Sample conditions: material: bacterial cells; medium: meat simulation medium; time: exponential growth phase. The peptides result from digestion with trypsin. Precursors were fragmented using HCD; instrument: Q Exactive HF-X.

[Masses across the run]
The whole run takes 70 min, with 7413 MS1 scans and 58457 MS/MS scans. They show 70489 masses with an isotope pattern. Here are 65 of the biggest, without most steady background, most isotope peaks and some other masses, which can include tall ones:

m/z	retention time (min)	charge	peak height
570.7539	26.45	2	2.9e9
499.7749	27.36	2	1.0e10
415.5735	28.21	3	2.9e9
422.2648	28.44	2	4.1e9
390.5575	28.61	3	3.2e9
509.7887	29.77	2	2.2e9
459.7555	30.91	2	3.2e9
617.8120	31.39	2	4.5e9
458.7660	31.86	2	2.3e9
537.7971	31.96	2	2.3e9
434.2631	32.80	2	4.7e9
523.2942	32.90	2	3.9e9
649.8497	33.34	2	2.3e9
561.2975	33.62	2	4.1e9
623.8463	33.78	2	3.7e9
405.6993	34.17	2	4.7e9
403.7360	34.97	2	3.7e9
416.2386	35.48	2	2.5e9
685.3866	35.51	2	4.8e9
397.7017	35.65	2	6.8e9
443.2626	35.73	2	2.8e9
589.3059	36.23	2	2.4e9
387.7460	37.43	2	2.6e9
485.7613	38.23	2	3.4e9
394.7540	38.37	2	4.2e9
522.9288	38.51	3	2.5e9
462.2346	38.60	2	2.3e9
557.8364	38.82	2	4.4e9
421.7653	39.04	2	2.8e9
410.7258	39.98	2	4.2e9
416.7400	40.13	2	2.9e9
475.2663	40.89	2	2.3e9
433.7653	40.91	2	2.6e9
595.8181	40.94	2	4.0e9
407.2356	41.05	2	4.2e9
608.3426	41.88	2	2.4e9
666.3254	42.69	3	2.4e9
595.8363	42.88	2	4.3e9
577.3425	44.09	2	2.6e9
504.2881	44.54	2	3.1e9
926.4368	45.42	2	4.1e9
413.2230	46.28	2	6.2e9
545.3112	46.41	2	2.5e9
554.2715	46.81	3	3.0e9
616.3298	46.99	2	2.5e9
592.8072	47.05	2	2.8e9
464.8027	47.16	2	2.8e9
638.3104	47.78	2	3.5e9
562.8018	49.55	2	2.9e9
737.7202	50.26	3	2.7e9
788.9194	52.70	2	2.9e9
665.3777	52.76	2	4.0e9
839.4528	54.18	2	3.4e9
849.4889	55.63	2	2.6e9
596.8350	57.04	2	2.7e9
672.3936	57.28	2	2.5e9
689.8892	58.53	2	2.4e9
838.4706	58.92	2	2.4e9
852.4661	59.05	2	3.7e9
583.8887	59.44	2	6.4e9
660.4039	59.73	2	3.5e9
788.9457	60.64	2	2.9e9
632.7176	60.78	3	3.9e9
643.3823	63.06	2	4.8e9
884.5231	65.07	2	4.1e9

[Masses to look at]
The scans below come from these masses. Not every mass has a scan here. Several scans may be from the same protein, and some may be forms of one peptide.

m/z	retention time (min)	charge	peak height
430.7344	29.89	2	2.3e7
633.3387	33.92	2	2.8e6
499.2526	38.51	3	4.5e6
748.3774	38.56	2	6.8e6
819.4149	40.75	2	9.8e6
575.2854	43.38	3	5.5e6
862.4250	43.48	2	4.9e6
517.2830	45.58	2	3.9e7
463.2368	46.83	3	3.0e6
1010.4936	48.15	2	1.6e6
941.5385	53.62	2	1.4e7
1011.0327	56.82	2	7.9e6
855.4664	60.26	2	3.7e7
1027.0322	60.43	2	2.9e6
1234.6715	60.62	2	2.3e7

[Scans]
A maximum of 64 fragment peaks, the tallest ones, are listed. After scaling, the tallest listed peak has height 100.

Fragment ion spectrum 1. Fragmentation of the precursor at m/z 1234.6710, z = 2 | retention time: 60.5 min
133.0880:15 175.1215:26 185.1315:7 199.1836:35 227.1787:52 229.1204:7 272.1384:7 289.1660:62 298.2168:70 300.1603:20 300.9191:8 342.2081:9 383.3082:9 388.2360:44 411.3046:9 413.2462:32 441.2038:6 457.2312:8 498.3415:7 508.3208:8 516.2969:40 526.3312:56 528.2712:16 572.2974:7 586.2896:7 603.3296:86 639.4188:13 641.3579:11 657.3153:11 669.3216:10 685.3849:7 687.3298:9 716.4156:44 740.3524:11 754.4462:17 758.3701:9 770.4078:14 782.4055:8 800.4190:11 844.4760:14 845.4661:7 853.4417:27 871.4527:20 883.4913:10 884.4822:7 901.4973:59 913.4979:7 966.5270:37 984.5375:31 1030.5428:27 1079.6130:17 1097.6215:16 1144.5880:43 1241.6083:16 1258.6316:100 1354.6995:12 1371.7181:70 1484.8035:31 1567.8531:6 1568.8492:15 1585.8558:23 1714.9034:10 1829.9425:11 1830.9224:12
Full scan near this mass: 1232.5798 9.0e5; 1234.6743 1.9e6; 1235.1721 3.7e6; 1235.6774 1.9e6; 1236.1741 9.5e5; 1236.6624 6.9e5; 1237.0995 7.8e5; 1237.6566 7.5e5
Potential peptides:
1. IIALDLDETLLNNEGQLSQVNR 0.99
Protein: Cof-type HAD-IIB family hydrolase (BTBSAS_40133, A0A291KEW8)
Assigned peaks:
1258.6316,y11
603.3296,y5
1371.7181,y12
298.2168,b3
289.1660,y2
901.4973,y8
526.3312,b5
227.1787,b2
716.4156,y6
388.2360,y3
1144.5880,y10
516.2969,y4
966.5270,b9-H2O
199.1836,a2
413.2462,internal IALD
984.5375,b9
1484.8035,y13
1030.5428,y9
175.1215,y1
1585.8558,y14
300.1603,internal ALD
754.4462,b7
1079.6130,b10-H2O
1241.6083,y11-NH3
1097.6215,b10
844.4760,y7
639.4188,b6
1354.6995,y12-NH3
883.4913,b8
1714.9034,y15
342.2081,internal LDL
411.3046,b4
383.3082,a4
508.3208,b5-H2O
272.1384,y2-NH3
185.1315,internal IA
229.1204,internal LD
1567.8531,b14

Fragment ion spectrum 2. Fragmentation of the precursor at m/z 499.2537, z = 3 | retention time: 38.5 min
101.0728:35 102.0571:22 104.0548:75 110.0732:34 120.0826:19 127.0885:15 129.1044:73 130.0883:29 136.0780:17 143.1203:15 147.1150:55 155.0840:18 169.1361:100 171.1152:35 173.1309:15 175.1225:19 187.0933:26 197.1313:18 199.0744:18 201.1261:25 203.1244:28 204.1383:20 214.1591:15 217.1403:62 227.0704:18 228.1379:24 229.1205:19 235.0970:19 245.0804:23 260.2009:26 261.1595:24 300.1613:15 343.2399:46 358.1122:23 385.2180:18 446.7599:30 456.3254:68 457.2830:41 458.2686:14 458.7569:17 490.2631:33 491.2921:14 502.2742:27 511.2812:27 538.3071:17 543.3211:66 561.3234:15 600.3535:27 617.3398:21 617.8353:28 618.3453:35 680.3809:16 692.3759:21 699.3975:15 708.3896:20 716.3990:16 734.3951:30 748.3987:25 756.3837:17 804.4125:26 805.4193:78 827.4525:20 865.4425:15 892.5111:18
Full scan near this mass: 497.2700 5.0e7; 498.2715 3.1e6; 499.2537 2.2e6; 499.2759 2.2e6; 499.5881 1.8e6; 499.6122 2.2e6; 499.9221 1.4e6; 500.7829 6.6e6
Potential peptides:
1. EDMVEAINHPVNK 0.99
Protein: Cof-type HAD-IIB family hydrolase (BTBSAS_40133, A0A291KEW8)
Assigned peaks:
104.0548,immonium M
129.1044,y1-H2O
147.1150,y1
457.2830,y4
110.0732,immonium H
446.7599,y8 2+
130.0883,y1-NH3
502.2742,y9-H2O 2+
511.2812,y9 2+
261.1595,y2
245.0804,b2
358.1122,b3-H2O
102.0571,a1
708.3896,y6
227.0704,b2-H2O
892.5111,y8
300.1613,internal VEA

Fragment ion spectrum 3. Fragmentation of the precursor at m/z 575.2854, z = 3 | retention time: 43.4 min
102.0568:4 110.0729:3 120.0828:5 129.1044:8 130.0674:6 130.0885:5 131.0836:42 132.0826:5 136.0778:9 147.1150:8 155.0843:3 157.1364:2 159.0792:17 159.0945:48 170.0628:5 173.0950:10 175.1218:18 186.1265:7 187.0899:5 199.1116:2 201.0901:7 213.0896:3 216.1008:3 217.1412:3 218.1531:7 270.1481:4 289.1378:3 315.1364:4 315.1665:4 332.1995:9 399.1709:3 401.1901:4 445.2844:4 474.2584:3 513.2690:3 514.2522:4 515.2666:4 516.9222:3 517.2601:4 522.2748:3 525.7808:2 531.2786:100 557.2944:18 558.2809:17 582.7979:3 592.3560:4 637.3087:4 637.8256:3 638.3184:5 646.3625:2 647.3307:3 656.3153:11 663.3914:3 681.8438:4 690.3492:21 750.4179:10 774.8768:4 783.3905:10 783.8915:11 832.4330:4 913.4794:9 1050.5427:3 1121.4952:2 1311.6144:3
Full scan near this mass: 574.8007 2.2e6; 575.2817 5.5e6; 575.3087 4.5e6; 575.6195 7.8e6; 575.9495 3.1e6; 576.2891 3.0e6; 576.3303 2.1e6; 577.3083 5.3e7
Potential peptides:
1. SAWSQNHYSAFINAK 0.99
Protein: Peptidoglycan hydrolase (BTBSAS_20194, A0A2X0QIA0)
Assigned peaks:
159.0945,immonium W
131.0836,a2
690.3492,y12 2+
159.0792,b2
783.8915,y13 2+ isotope
783.3905,y13 2+
750.4179,y7
332.1995,y6 2+
136.0778,immonium Y
147.1150,y1
129.1044,y1-H2O
218.1531,y2
120.0828,immonium F
130.0885,y1-NH3
638.3184,y11-NH3 2+
774.8768,y13-NH3 2+
445.2844,y4
517.2601,y9-NH3 2+
592.3560,y5
315.1665,y3-NH3
681.8438,y12-NH3 2+
216.1008,internal SQ
110.0729,immonium H
582.7979,y10 2+
663.3914,y6
637.8256,y11-H2O 2+
1050.5427,y9
646.3625,y6-NH3
525.7808,y9 2+

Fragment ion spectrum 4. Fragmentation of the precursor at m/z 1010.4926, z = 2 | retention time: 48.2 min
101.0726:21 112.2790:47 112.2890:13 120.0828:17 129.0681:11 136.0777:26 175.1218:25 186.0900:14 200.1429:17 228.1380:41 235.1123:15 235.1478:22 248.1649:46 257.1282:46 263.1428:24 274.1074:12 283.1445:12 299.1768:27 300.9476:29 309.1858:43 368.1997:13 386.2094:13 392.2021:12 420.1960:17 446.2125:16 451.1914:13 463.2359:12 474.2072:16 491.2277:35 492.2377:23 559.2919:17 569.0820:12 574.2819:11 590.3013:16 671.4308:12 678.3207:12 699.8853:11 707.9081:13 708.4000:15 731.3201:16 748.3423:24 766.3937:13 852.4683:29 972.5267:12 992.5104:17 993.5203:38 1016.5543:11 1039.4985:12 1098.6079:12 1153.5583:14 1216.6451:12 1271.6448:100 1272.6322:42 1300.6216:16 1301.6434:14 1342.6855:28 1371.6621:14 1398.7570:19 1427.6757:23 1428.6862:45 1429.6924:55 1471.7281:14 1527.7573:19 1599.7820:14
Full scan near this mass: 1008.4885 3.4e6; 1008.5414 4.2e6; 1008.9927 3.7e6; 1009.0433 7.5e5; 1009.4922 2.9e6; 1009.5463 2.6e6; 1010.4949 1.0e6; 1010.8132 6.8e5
Potential peptides:
1. NLASYEAPSN[Deamidated]ADDGVAAVVR 0.85
Protein: Cof-type HAD-IIB family hydrolase (BTBSAS_40133, A0A291KEW8)
Assigned peaks:
1271.6448,y13
228.1380,b2
1342.6855,y14
299.1768,b3
136.0777,immonium Y
175.1218,y1
200.1429,a2
1471.7281,y15
368.1997,b4-H2O
386.2094,b4
451.1914,internal ASYE
972.5267,y10
671.4308,y7
274.1074,internal SN[Deamidated]A
678.3207,b6

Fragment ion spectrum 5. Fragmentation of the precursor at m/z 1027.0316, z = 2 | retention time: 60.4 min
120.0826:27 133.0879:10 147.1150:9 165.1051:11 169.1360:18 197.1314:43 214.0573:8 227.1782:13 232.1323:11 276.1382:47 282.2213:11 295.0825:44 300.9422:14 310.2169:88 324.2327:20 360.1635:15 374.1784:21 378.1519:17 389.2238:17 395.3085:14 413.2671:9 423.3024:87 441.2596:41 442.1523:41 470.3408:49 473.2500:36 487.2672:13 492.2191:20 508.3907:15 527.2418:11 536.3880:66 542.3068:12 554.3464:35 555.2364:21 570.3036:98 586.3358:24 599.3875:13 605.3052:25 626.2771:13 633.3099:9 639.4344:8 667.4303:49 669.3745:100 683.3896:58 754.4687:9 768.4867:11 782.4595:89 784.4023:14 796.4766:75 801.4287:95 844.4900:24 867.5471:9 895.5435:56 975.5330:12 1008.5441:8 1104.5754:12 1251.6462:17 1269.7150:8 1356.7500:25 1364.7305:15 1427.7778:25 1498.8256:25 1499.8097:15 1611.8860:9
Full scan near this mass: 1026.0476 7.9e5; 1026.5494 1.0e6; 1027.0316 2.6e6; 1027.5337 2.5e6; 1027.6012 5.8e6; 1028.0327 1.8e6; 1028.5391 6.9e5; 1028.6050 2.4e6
Potential peptides:
1. M[Oxidation]M[Oxidation]FLAASEDLDVVEPLIK 0.99
Protein: Cof-type HAD-IIB family hydrolase (BTBSAS_40133, A0A291KEW8)
Assigned peaks:
470.3408,y4
295.0825,b2
442.1523,b3
120.0826,immonium F
1427.7778,y13
1498.8256,y14
1356.7500,y12
555.2364,b4
378.1519,b3-CH4SO
626.2771,b5
599.3875,y5
527.2418,a4
147.1150,y1
1269.7150,y11

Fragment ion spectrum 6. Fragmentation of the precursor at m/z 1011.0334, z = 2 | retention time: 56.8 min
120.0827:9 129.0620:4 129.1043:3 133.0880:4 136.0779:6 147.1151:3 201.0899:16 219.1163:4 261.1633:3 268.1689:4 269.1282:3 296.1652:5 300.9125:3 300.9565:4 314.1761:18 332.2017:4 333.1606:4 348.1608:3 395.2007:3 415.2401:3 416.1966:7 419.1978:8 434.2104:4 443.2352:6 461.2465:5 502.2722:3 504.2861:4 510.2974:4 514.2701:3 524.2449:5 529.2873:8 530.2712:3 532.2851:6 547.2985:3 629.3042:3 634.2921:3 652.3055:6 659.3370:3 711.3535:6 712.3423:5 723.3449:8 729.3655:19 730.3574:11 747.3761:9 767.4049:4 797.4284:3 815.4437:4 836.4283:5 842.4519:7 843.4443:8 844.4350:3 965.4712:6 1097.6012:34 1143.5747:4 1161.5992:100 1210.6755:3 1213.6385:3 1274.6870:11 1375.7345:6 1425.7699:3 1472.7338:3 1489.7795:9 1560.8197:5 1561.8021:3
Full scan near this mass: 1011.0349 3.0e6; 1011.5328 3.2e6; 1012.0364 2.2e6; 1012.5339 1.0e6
Potential peptides:
1. EAIFANTIPVELAQEM[Oxidation]TK 0.99
Protein: Cof-type HAD-IIB family hydrolase (BTBSAS_40133, A0A291KEW8)
Assigned peaks:
1161.5992,y10
1097.6012,y10-CH4SO
729.3655,b7-H2O
314.1761,b3
201.0899,b2
1274.6870,y11
730.3574,b7-NH3
747.3761,b7
120.0827,immonium F
1489.7795,y13
723.3449,y6
843.4443,b8-NH3
842.4519,b8-H2O
965.4712,y8
1375.7345,y12
532.2851,b5
443.2352,b4-H2O
652.3055,y5
1560.8197,y14
836.4283,y7
524.2449,y4
461.2465,b4
296.1652,b3-H2O
434.2104,internal FANT
333.1606,internal FAN
332.2017,internal AIF
510.2974,internal PVELA
219.1163,internal FA
504.2861,a5
261.1633,internal IF
514.2701,b5-H2O
129.1043,y1-H2O
634.2921,y5-H2O
395.2007,y3
147.1151,y1
629.3042,b6-NH3

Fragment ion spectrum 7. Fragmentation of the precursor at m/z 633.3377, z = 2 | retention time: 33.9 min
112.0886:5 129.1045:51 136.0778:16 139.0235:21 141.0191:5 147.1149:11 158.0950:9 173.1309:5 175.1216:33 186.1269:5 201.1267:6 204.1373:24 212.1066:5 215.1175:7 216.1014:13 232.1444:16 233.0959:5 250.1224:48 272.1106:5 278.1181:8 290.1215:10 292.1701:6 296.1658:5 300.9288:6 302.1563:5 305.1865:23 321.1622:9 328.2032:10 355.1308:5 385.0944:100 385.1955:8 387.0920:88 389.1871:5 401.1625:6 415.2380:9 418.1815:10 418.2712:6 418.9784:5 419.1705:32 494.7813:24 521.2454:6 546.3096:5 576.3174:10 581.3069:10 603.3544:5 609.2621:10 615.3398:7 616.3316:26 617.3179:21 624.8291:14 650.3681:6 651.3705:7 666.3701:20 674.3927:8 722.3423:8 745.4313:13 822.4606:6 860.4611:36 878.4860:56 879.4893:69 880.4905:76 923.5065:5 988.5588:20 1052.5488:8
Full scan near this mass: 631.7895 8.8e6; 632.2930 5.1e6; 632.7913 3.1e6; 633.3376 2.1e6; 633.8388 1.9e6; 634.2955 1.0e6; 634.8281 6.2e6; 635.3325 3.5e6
Potential peptides:
1. NYKDAANALTGK 0.99
Protein: Peptidoglycan hydrolase (BTBSAS_20194, A0A2X0QIA0)
Assigned peaks:
129.1045,y1-H2O
250.1224,a2
860.4611,y9
494.7813,y10 2+
204.1373,y2
305.1865,y3
988.5588,y10
136.0778,immonium Y
624.8291,parent-NH3 2+
745.4313,y8
147.1149,y1
576.3174,y11 2+
278.1181,b2
674.3927,y7
521.2454,b4
418.2712,y4
603.3544,y6
186.1269,y2-H2O
389.1871,b7 2+

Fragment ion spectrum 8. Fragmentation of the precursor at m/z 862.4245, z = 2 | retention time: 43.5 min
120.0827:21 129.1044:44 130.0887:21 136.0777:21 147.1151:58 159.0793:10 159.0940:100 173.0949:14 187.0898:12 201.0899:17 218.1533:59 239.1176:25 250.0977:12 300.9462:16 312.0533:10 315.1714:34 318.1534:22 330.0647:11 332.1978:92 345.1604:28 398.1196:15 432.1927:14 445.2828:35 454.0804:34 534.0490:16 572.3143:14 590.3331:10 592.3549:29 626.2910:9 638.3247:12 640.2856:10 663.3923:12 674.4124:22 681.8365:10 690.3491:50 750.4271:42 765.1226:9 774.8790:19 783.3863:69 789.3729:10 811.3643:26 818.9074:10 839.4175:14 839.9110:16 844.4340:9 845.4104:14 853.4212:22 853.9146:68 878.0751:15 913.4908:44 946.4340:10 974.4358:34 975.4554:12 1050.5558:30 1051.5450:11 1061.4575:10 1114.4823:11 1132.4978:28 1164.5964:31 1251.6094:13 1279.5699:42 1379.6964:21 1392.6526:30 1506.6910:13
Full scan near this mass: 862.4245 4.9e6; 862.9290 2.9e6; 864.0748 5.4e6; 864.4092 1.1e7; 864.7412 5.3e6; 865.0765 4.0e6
The same neutral mass as scan 3, in a different charge state and at about the same time. Recurring here: that scan's y2, y4, y5, y6, y7, y9, y12 2+ and y13 2+.
Potential peptides:
1. SAWSQNHYSAFINAK 0.99
Protein: Peptidoglycan hydrolase (BTBSAS_20194, A0A2X0QIA0)
Assigned peaks:
159.0940,immonium W
332.1978,y3
783.3863,y13 2+
853.9146,parent-NH3 2+
218.1533,y2
147.1151,y1
690.3491,y12 2+
913.4908,y8
129.1044,y1-H2O
750.4271,y7
1279.5699,b11
445.2828,y4
315.1714,y3-NH3
1164.5964,y10
1050.5558,y9
1392.6526,b12
592.3549,y5
345.1604,b3
1132.4978,b10
811.3643,b7
853.4212,parent-H2O 2+
130.0887,y1-NH3
136.0777,immonium Y
120.0827,immonium F
1379.6964,y12
774.8790,y13-NH3 2+
432.1927,b4
1506.6910,b13
638.3247,y11-NH3 2+
663.3923,y6
1114.4823,b10-H2O
1061.4575,b9
159.0793,b2
640.2856,b11 2+
818.9074,y14 2+
681.8365,y12-NH3 2+
789.3729,b14 2+

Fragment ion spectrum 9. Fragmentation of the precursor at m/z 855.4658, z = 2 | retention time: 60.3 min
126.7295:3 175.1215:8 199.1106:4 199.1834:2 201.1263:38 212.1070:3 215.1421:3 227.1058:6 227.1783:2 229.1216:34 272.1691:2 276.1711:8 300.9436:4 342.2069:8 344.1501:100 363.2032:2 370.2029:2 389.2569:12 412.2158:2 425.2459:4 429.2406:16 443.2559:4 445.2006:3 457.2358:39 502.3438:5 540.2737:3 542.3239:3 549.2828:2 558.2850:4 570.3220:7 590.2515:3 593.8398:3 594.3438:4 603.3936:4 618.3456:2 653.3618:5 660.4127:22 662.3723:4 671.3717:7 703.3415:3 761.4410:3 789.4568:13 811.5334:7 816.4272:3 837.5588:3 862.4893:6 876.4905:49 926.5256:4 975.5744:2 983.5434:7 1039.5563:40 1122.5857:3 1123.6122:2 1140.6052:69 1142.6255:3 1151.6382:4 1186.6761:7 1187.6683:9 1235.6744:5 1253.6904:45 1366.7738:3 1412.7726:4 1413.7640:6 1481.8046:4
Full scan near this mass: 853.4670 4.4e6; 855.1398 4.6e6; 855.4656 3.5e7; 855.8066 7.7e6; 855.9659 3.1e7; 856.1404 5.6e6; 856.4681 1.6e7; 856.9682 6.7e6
Potential peptides:
1. DIDILTYSEGTILTR 0.99
Protein: Cof-type HAD-IIB family hydrolase (BTBSAS_40133, A0A291KEW8)
Assigned peaks:
344.1501,b3
1140.6052,y10
876.4905,y8
1253.6904,y11
1039.5563,y9
457.2358,b4
201.1263,a2
229.1216,b2
660.4127,y6
429.2406,a4
789.4568,y7
389.2569,y3
276.1711,y2
342.2069,internal IDI
175.1215,y1
570.3220,b5
671.3717,b6
653.3618,b6-H2O
1235.6744,y11-H2O
502.3438,y4
603.3936,y5
1481.8046,y13
443.2559,internal DILT
215.1421,internal LT
1122.5857,y10-H2O
816.4272,b7-H2O
1366.7738,y12
542.3239,a5
227.1783,internal IL
199.1834,internal IL-CO
618.3456,y11-H2O 2+
Likely co-fragmented peptide: FLHTLSNLGPAPEPNLTVLWSTR (3+), giving y3 363.2032, y4 549.2828, y5 662.3723, y6 761.4410, y7 862.4893, b8 926.5256, y8 975.5744, b9 983.5434, b11 1151.6382, y10 1186.6761, y12 1412.7726

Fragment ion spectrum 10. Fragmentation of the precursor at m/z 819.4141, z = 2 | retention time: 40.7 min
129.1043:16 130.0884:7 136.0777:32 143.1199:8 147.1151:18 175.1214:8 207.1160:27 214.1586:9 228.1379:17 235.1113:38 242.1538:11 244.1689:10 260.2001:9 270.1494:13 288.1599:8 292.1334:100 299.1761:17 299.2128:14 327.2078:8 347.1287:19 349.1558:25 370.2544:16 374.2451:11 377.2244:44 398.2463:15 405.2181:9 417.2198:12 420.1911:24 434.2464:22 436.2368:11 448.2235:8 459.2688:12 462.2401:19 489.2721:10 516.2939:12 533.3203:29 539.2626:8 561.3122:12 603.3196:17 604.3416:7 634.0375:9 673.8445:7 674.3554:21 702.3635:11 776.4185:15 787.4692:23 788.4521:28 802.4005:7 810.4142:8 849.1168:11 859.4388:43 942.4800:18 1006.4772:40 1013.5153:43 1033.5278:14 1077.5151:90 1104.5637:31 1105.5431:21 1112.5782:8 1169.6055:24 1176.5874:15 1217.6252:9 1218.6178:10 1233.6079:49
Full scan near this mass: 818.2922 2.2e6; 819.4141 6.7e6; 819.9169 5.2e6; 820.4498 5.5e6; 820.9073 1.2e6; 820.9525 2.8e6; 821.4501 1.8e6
Potential peptides:
1. YAGLGVAM[Oxidation]ANANDNIK 0.99
Protein: Cof-type HAD-IIB family hydrolase (BTBSAS_40133, A0A291KEW8)
Assigned peaks:
292.1334,b3
1077.5151,y10
1233.6079,y12
377.2244,a4
859.4388,y8
1013.5153,y10-CH4SO
1006.4772,y9
235.1113,b2
136.0777,immonium Y
207.1160,a2
1169.6055,y12-CH4SO
434.2464,a5
674.3554,y6
462.2401,b5
942.4800,y9-CH4SO
147.1151,y1
299.1761,internal AGLG
228.1379,internal NI
603.3196,y5
129.1043,y1-H2O
1176.5874,y11
561.3122,b6
374.2451,y3
702.3635,y14 2+
242.1538,internal AGL
489.2721,y4
405.2181,b4
260.2001,y2
327.2078,internal GLGV
1112.5782,y11-CH4SO
539.2626,y10 2+
810.4142,parent-H2O 2+
130.0884,y1-NH3
673.8445,y13 2+

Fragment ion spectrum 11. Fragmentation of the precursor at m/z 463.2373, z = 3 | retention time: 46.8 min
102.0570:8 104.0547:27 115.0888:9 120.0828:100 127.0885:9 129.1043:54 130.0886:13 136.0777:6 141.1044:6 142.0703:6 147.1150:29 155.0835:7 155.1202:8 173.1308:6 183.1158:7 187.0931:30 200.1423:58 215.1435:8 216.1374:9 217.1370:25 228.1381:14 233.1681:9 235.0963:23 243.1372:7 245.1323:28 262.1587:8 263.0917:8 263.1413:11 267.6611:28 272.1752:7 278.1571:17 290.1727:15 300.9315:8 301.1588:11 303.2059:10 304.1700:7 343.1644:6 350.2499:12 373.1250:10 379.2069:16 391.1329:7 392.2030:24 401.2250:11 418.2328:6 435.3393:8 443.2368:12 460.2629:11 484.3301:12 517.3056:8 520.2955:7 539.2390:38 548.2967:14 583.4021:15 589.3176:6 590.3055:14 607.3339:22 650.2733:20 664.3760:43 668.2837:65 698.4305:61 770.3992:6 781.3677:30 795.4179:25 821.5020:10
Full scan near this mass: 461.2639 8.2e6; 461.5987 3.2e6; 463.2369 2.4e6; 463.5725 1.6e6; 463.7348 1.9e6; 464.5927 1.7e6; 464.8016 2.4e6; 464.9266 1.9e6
Potential peptides:
1. SKPFFLEC[Carbamidomethyl]TMK 0.99
Protein: Cof-type HAD-IIB family hydrolase (BTBSAS_40133, A0A291KEW8)
Assigned peaks:
120.0828,immonium F
668.2837,y5
129.1043,y1-H2O
539.2390,y4
781.3677,y6
147.1150,y1
104.0547,immonium M
392.2030,internal PFF
607.3339,b5
650.2733,y5-H2O
278.1571,y2
379.2069,y3
590.3055,b5-NH3
130.0886,y1-NH3
443.2368,b4-NH3
460.2629,b4
373.1250,internal EC[Carbamidomethyl]T-H2O
216.1374,b2
102.0570,immonium E
391.1329,internal EC[Carbamidomethyl]T
520.2955,internal KPFF
304.1700,b5 2+
589.3176,b5-H2O
Likely co-fragmented peptide: NIDVVIPR (2+), giving b2 228.1381, y2 272.1752, b3 343.1644, y4 484.3301, y5 583.4021, y6 698.4305

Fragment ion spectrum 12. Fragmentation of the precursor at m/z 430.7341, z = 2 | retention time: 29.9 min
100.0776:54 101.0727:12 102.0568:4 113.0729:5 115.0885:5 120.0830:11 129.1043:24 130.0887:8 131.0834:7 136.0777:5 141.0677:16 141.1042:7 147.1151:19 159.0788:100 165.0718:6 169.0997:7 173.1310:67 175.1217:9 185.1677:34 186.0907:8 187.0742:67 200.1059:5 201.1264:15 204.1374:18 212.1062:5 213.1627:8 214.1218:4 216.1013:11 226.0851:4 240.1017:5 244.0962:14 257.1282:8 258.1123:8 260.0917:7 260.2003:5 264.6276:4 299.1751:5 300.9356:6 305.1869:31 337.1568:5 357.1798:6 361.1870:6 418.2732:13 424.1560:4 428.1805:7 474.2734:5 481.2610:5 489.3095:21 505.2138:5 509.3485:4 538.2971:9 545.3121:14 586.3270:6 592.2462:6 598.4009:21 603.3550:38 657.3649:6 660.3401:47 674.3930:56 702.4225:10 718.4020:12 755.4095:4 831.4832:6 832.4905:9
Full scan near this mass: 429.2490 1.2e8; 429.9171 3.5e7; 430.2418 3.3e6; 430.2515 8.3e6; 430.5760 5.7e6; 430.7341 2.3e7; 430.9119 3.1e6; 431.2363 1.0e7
Compared with scan 7, this peptide measures about 405.21 Da lighter. Shared peaks include scan 7's y1, y2, y3, y4, y6 and y7.
Potential peptides:
1. DAANALTGK 0.99
Protein: Peptidoglycan hydrolase (BTBSAS_20194, A0A2X0QIA0)
Assigned peaks:
159.0788,a2
187.0742,b2
674.3930,y7
603.3550,y6
305.1869,y3
129.1043,y1-H2O
489.3095,y5
147.1151,y1
204.1374,y2
201.1264,y4-NH3 2+
418.2732,y4
186.0907,internal AN
258.1123,b3
257.1282,internal AAN
130.0887,y1-NH3
657.3649,y7-NH3
586.3270,y6-NH3
240.1017,b3-H2O
299.1751,internal NAL

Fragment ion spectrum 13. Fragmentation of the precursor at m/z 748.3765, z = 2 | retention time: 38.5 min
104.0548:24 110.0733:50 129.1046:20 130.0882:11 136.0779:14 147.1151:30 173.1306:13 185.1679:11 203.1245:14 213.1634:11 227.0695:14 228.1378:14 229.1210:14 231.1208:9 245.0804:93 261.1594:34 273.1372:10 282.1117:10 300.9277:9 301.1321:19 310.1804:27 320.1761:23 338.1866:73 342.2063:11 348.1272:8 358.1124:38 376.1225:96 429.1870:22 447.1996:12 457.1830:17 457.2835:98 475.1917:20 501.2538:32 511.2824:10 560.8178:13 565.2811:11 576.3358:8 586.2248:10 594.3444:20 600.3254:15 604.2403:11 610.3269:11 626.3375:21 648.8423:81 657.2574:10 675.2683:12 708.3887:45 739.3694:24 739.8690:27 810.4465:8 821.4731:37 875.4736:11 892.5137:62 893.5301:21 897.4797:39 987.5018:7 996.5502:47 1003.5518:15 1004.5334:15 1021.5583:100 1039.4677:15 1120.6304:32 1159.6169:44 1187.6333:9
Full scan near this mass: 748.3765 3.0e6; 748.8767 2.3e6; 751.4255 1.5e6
The same neutral mass as scan 2, in a different charge state and at about the same time. Shared peaks include that scan's b2, y1, y2, y4, y6, y8 and y9 2+.
Potential peptides:
1. EDMVEAINHPVNK 0.99
Protein: Cof-type HAD-IIB family hydrolase (BTBSAS_40133, A0A291KEW8)
Assigned peaks:
1021.5583,y9
457.2835,y4
376.1225,b3
245.0804,b2
892.5137,y8
110.0733,immonium H
708.3887,y6
358.1124,b3-H2O
821.4731,y7
261.1594,y2
1120.6304,y10
147.1151,y1
739.8690,parent-NH3 2+
739.3694,parent-H2O 2+
104.0548,immonium M
626.3375,y11 2+
594.3444,y5
475.1917,b4
129.1046,y1-H2O
457.1830,b4-H2O
1004.5334,y9-NH3
1003.5518,y9-H2O
1039.4677,b9
229.1210,internal VE
203.1245,internal MV-CO
227.0695,b2-H2O
228.1378,internal IN
560.8178,y10 2+
447.1996,a4
130.0882,y1-NH3
604.2403,b5
586.2248,b5-H2O
511.2824,y9 2+
231.1208,internal MV
348.1272,a3
Likely co-fragmented peptide: SIHYVSTVSNVYK (2+), giving y2 310.1804, b3 338.1866, b4 501.2538, b5 600.3254, y5 610.3269, y7 810.4465, y8 897.4797, y9 996.5502, y10 1159.6169

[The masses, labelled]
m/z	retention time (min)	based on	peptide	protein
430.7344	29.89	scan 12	DAANALTGK	Peptidoglycan hydrolase (A0A2X0QIA0)
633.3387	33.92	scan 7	NYKDAANALTGK	Peptidoglycan hydrolase (A0A2X0QIA0)
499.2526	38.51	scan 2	EDMVEAINHPVNK	Cof-type HAD-IIB family hydrolase (A0A291KEW8)
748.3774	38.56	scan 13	EDMVEAINHPVNK	Cof-type HAD-IIB family hydrolase (A0A291KEW8)
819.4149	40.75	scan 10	YAGLGVAM[Oxidation]ANANDNIK	Cof-type HAD-IIB family hydrolase (A0A291KEW8)
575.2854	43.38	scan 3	SAWSQNHYSAFINAK	Peptidoglycan hydrolase (A0A2X0QIA0)
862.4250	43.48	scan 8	SAWSQNHYSAFINAK	Peptidoglycan hydrolase (A0A2X0QIA0)
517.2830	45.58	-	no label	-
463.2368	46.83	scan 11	SKPFFLEC[Carbamidomethyl]TMK	Cof-type HAD-IIB family hydrolase (A0A291KEW8)
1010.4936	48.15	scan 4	NLASYEAPSN[Deamidated]ADDGVAAVVR	Cof-type HAD-IIB family hydrolase (A0A291KEW8)
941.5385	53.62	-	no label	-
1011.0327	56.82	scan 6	EAIFANTIPVELAQEM[Oxidation]TK	Cof-type HAD-IIB family hydrolase (A0A291KEW8)
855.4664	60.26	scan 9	DIDILTYSEGTILTR	Cof-type HAD-IIB family hydrolase (A0A291KEW8)
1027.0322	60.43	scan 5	M[Oxidation]M[Oxidation]FLAASEDLDVVEPLIK	Cof-type HAD-IIB family hydrolase (A0A291KEW8)
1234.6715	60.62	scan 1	IIALDLDETLLNNEGQLSQVNR	Cof-type HAD-IIB family hydrolase (A0A291KEW8)

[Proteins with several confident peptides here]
- Scans 1, 2, 4, 5, 6, 9, 10, 11 and 13: 8 peptides of Cof-type HAD-IIB family hydrolase (BTBSAS_40133, A0A291KEW8). These scans cover residues 4-25, 80-97, 103-117, 138-168, 180-190 and 227-262 of its 268 residues.
- Scans 3, 7, 8 and 12: 3 peptides of Peptidoglycan hydrolase (BTBSAS_20194, A0A2X0QIA0). These scans cover residues 229-255 of its 475 residues.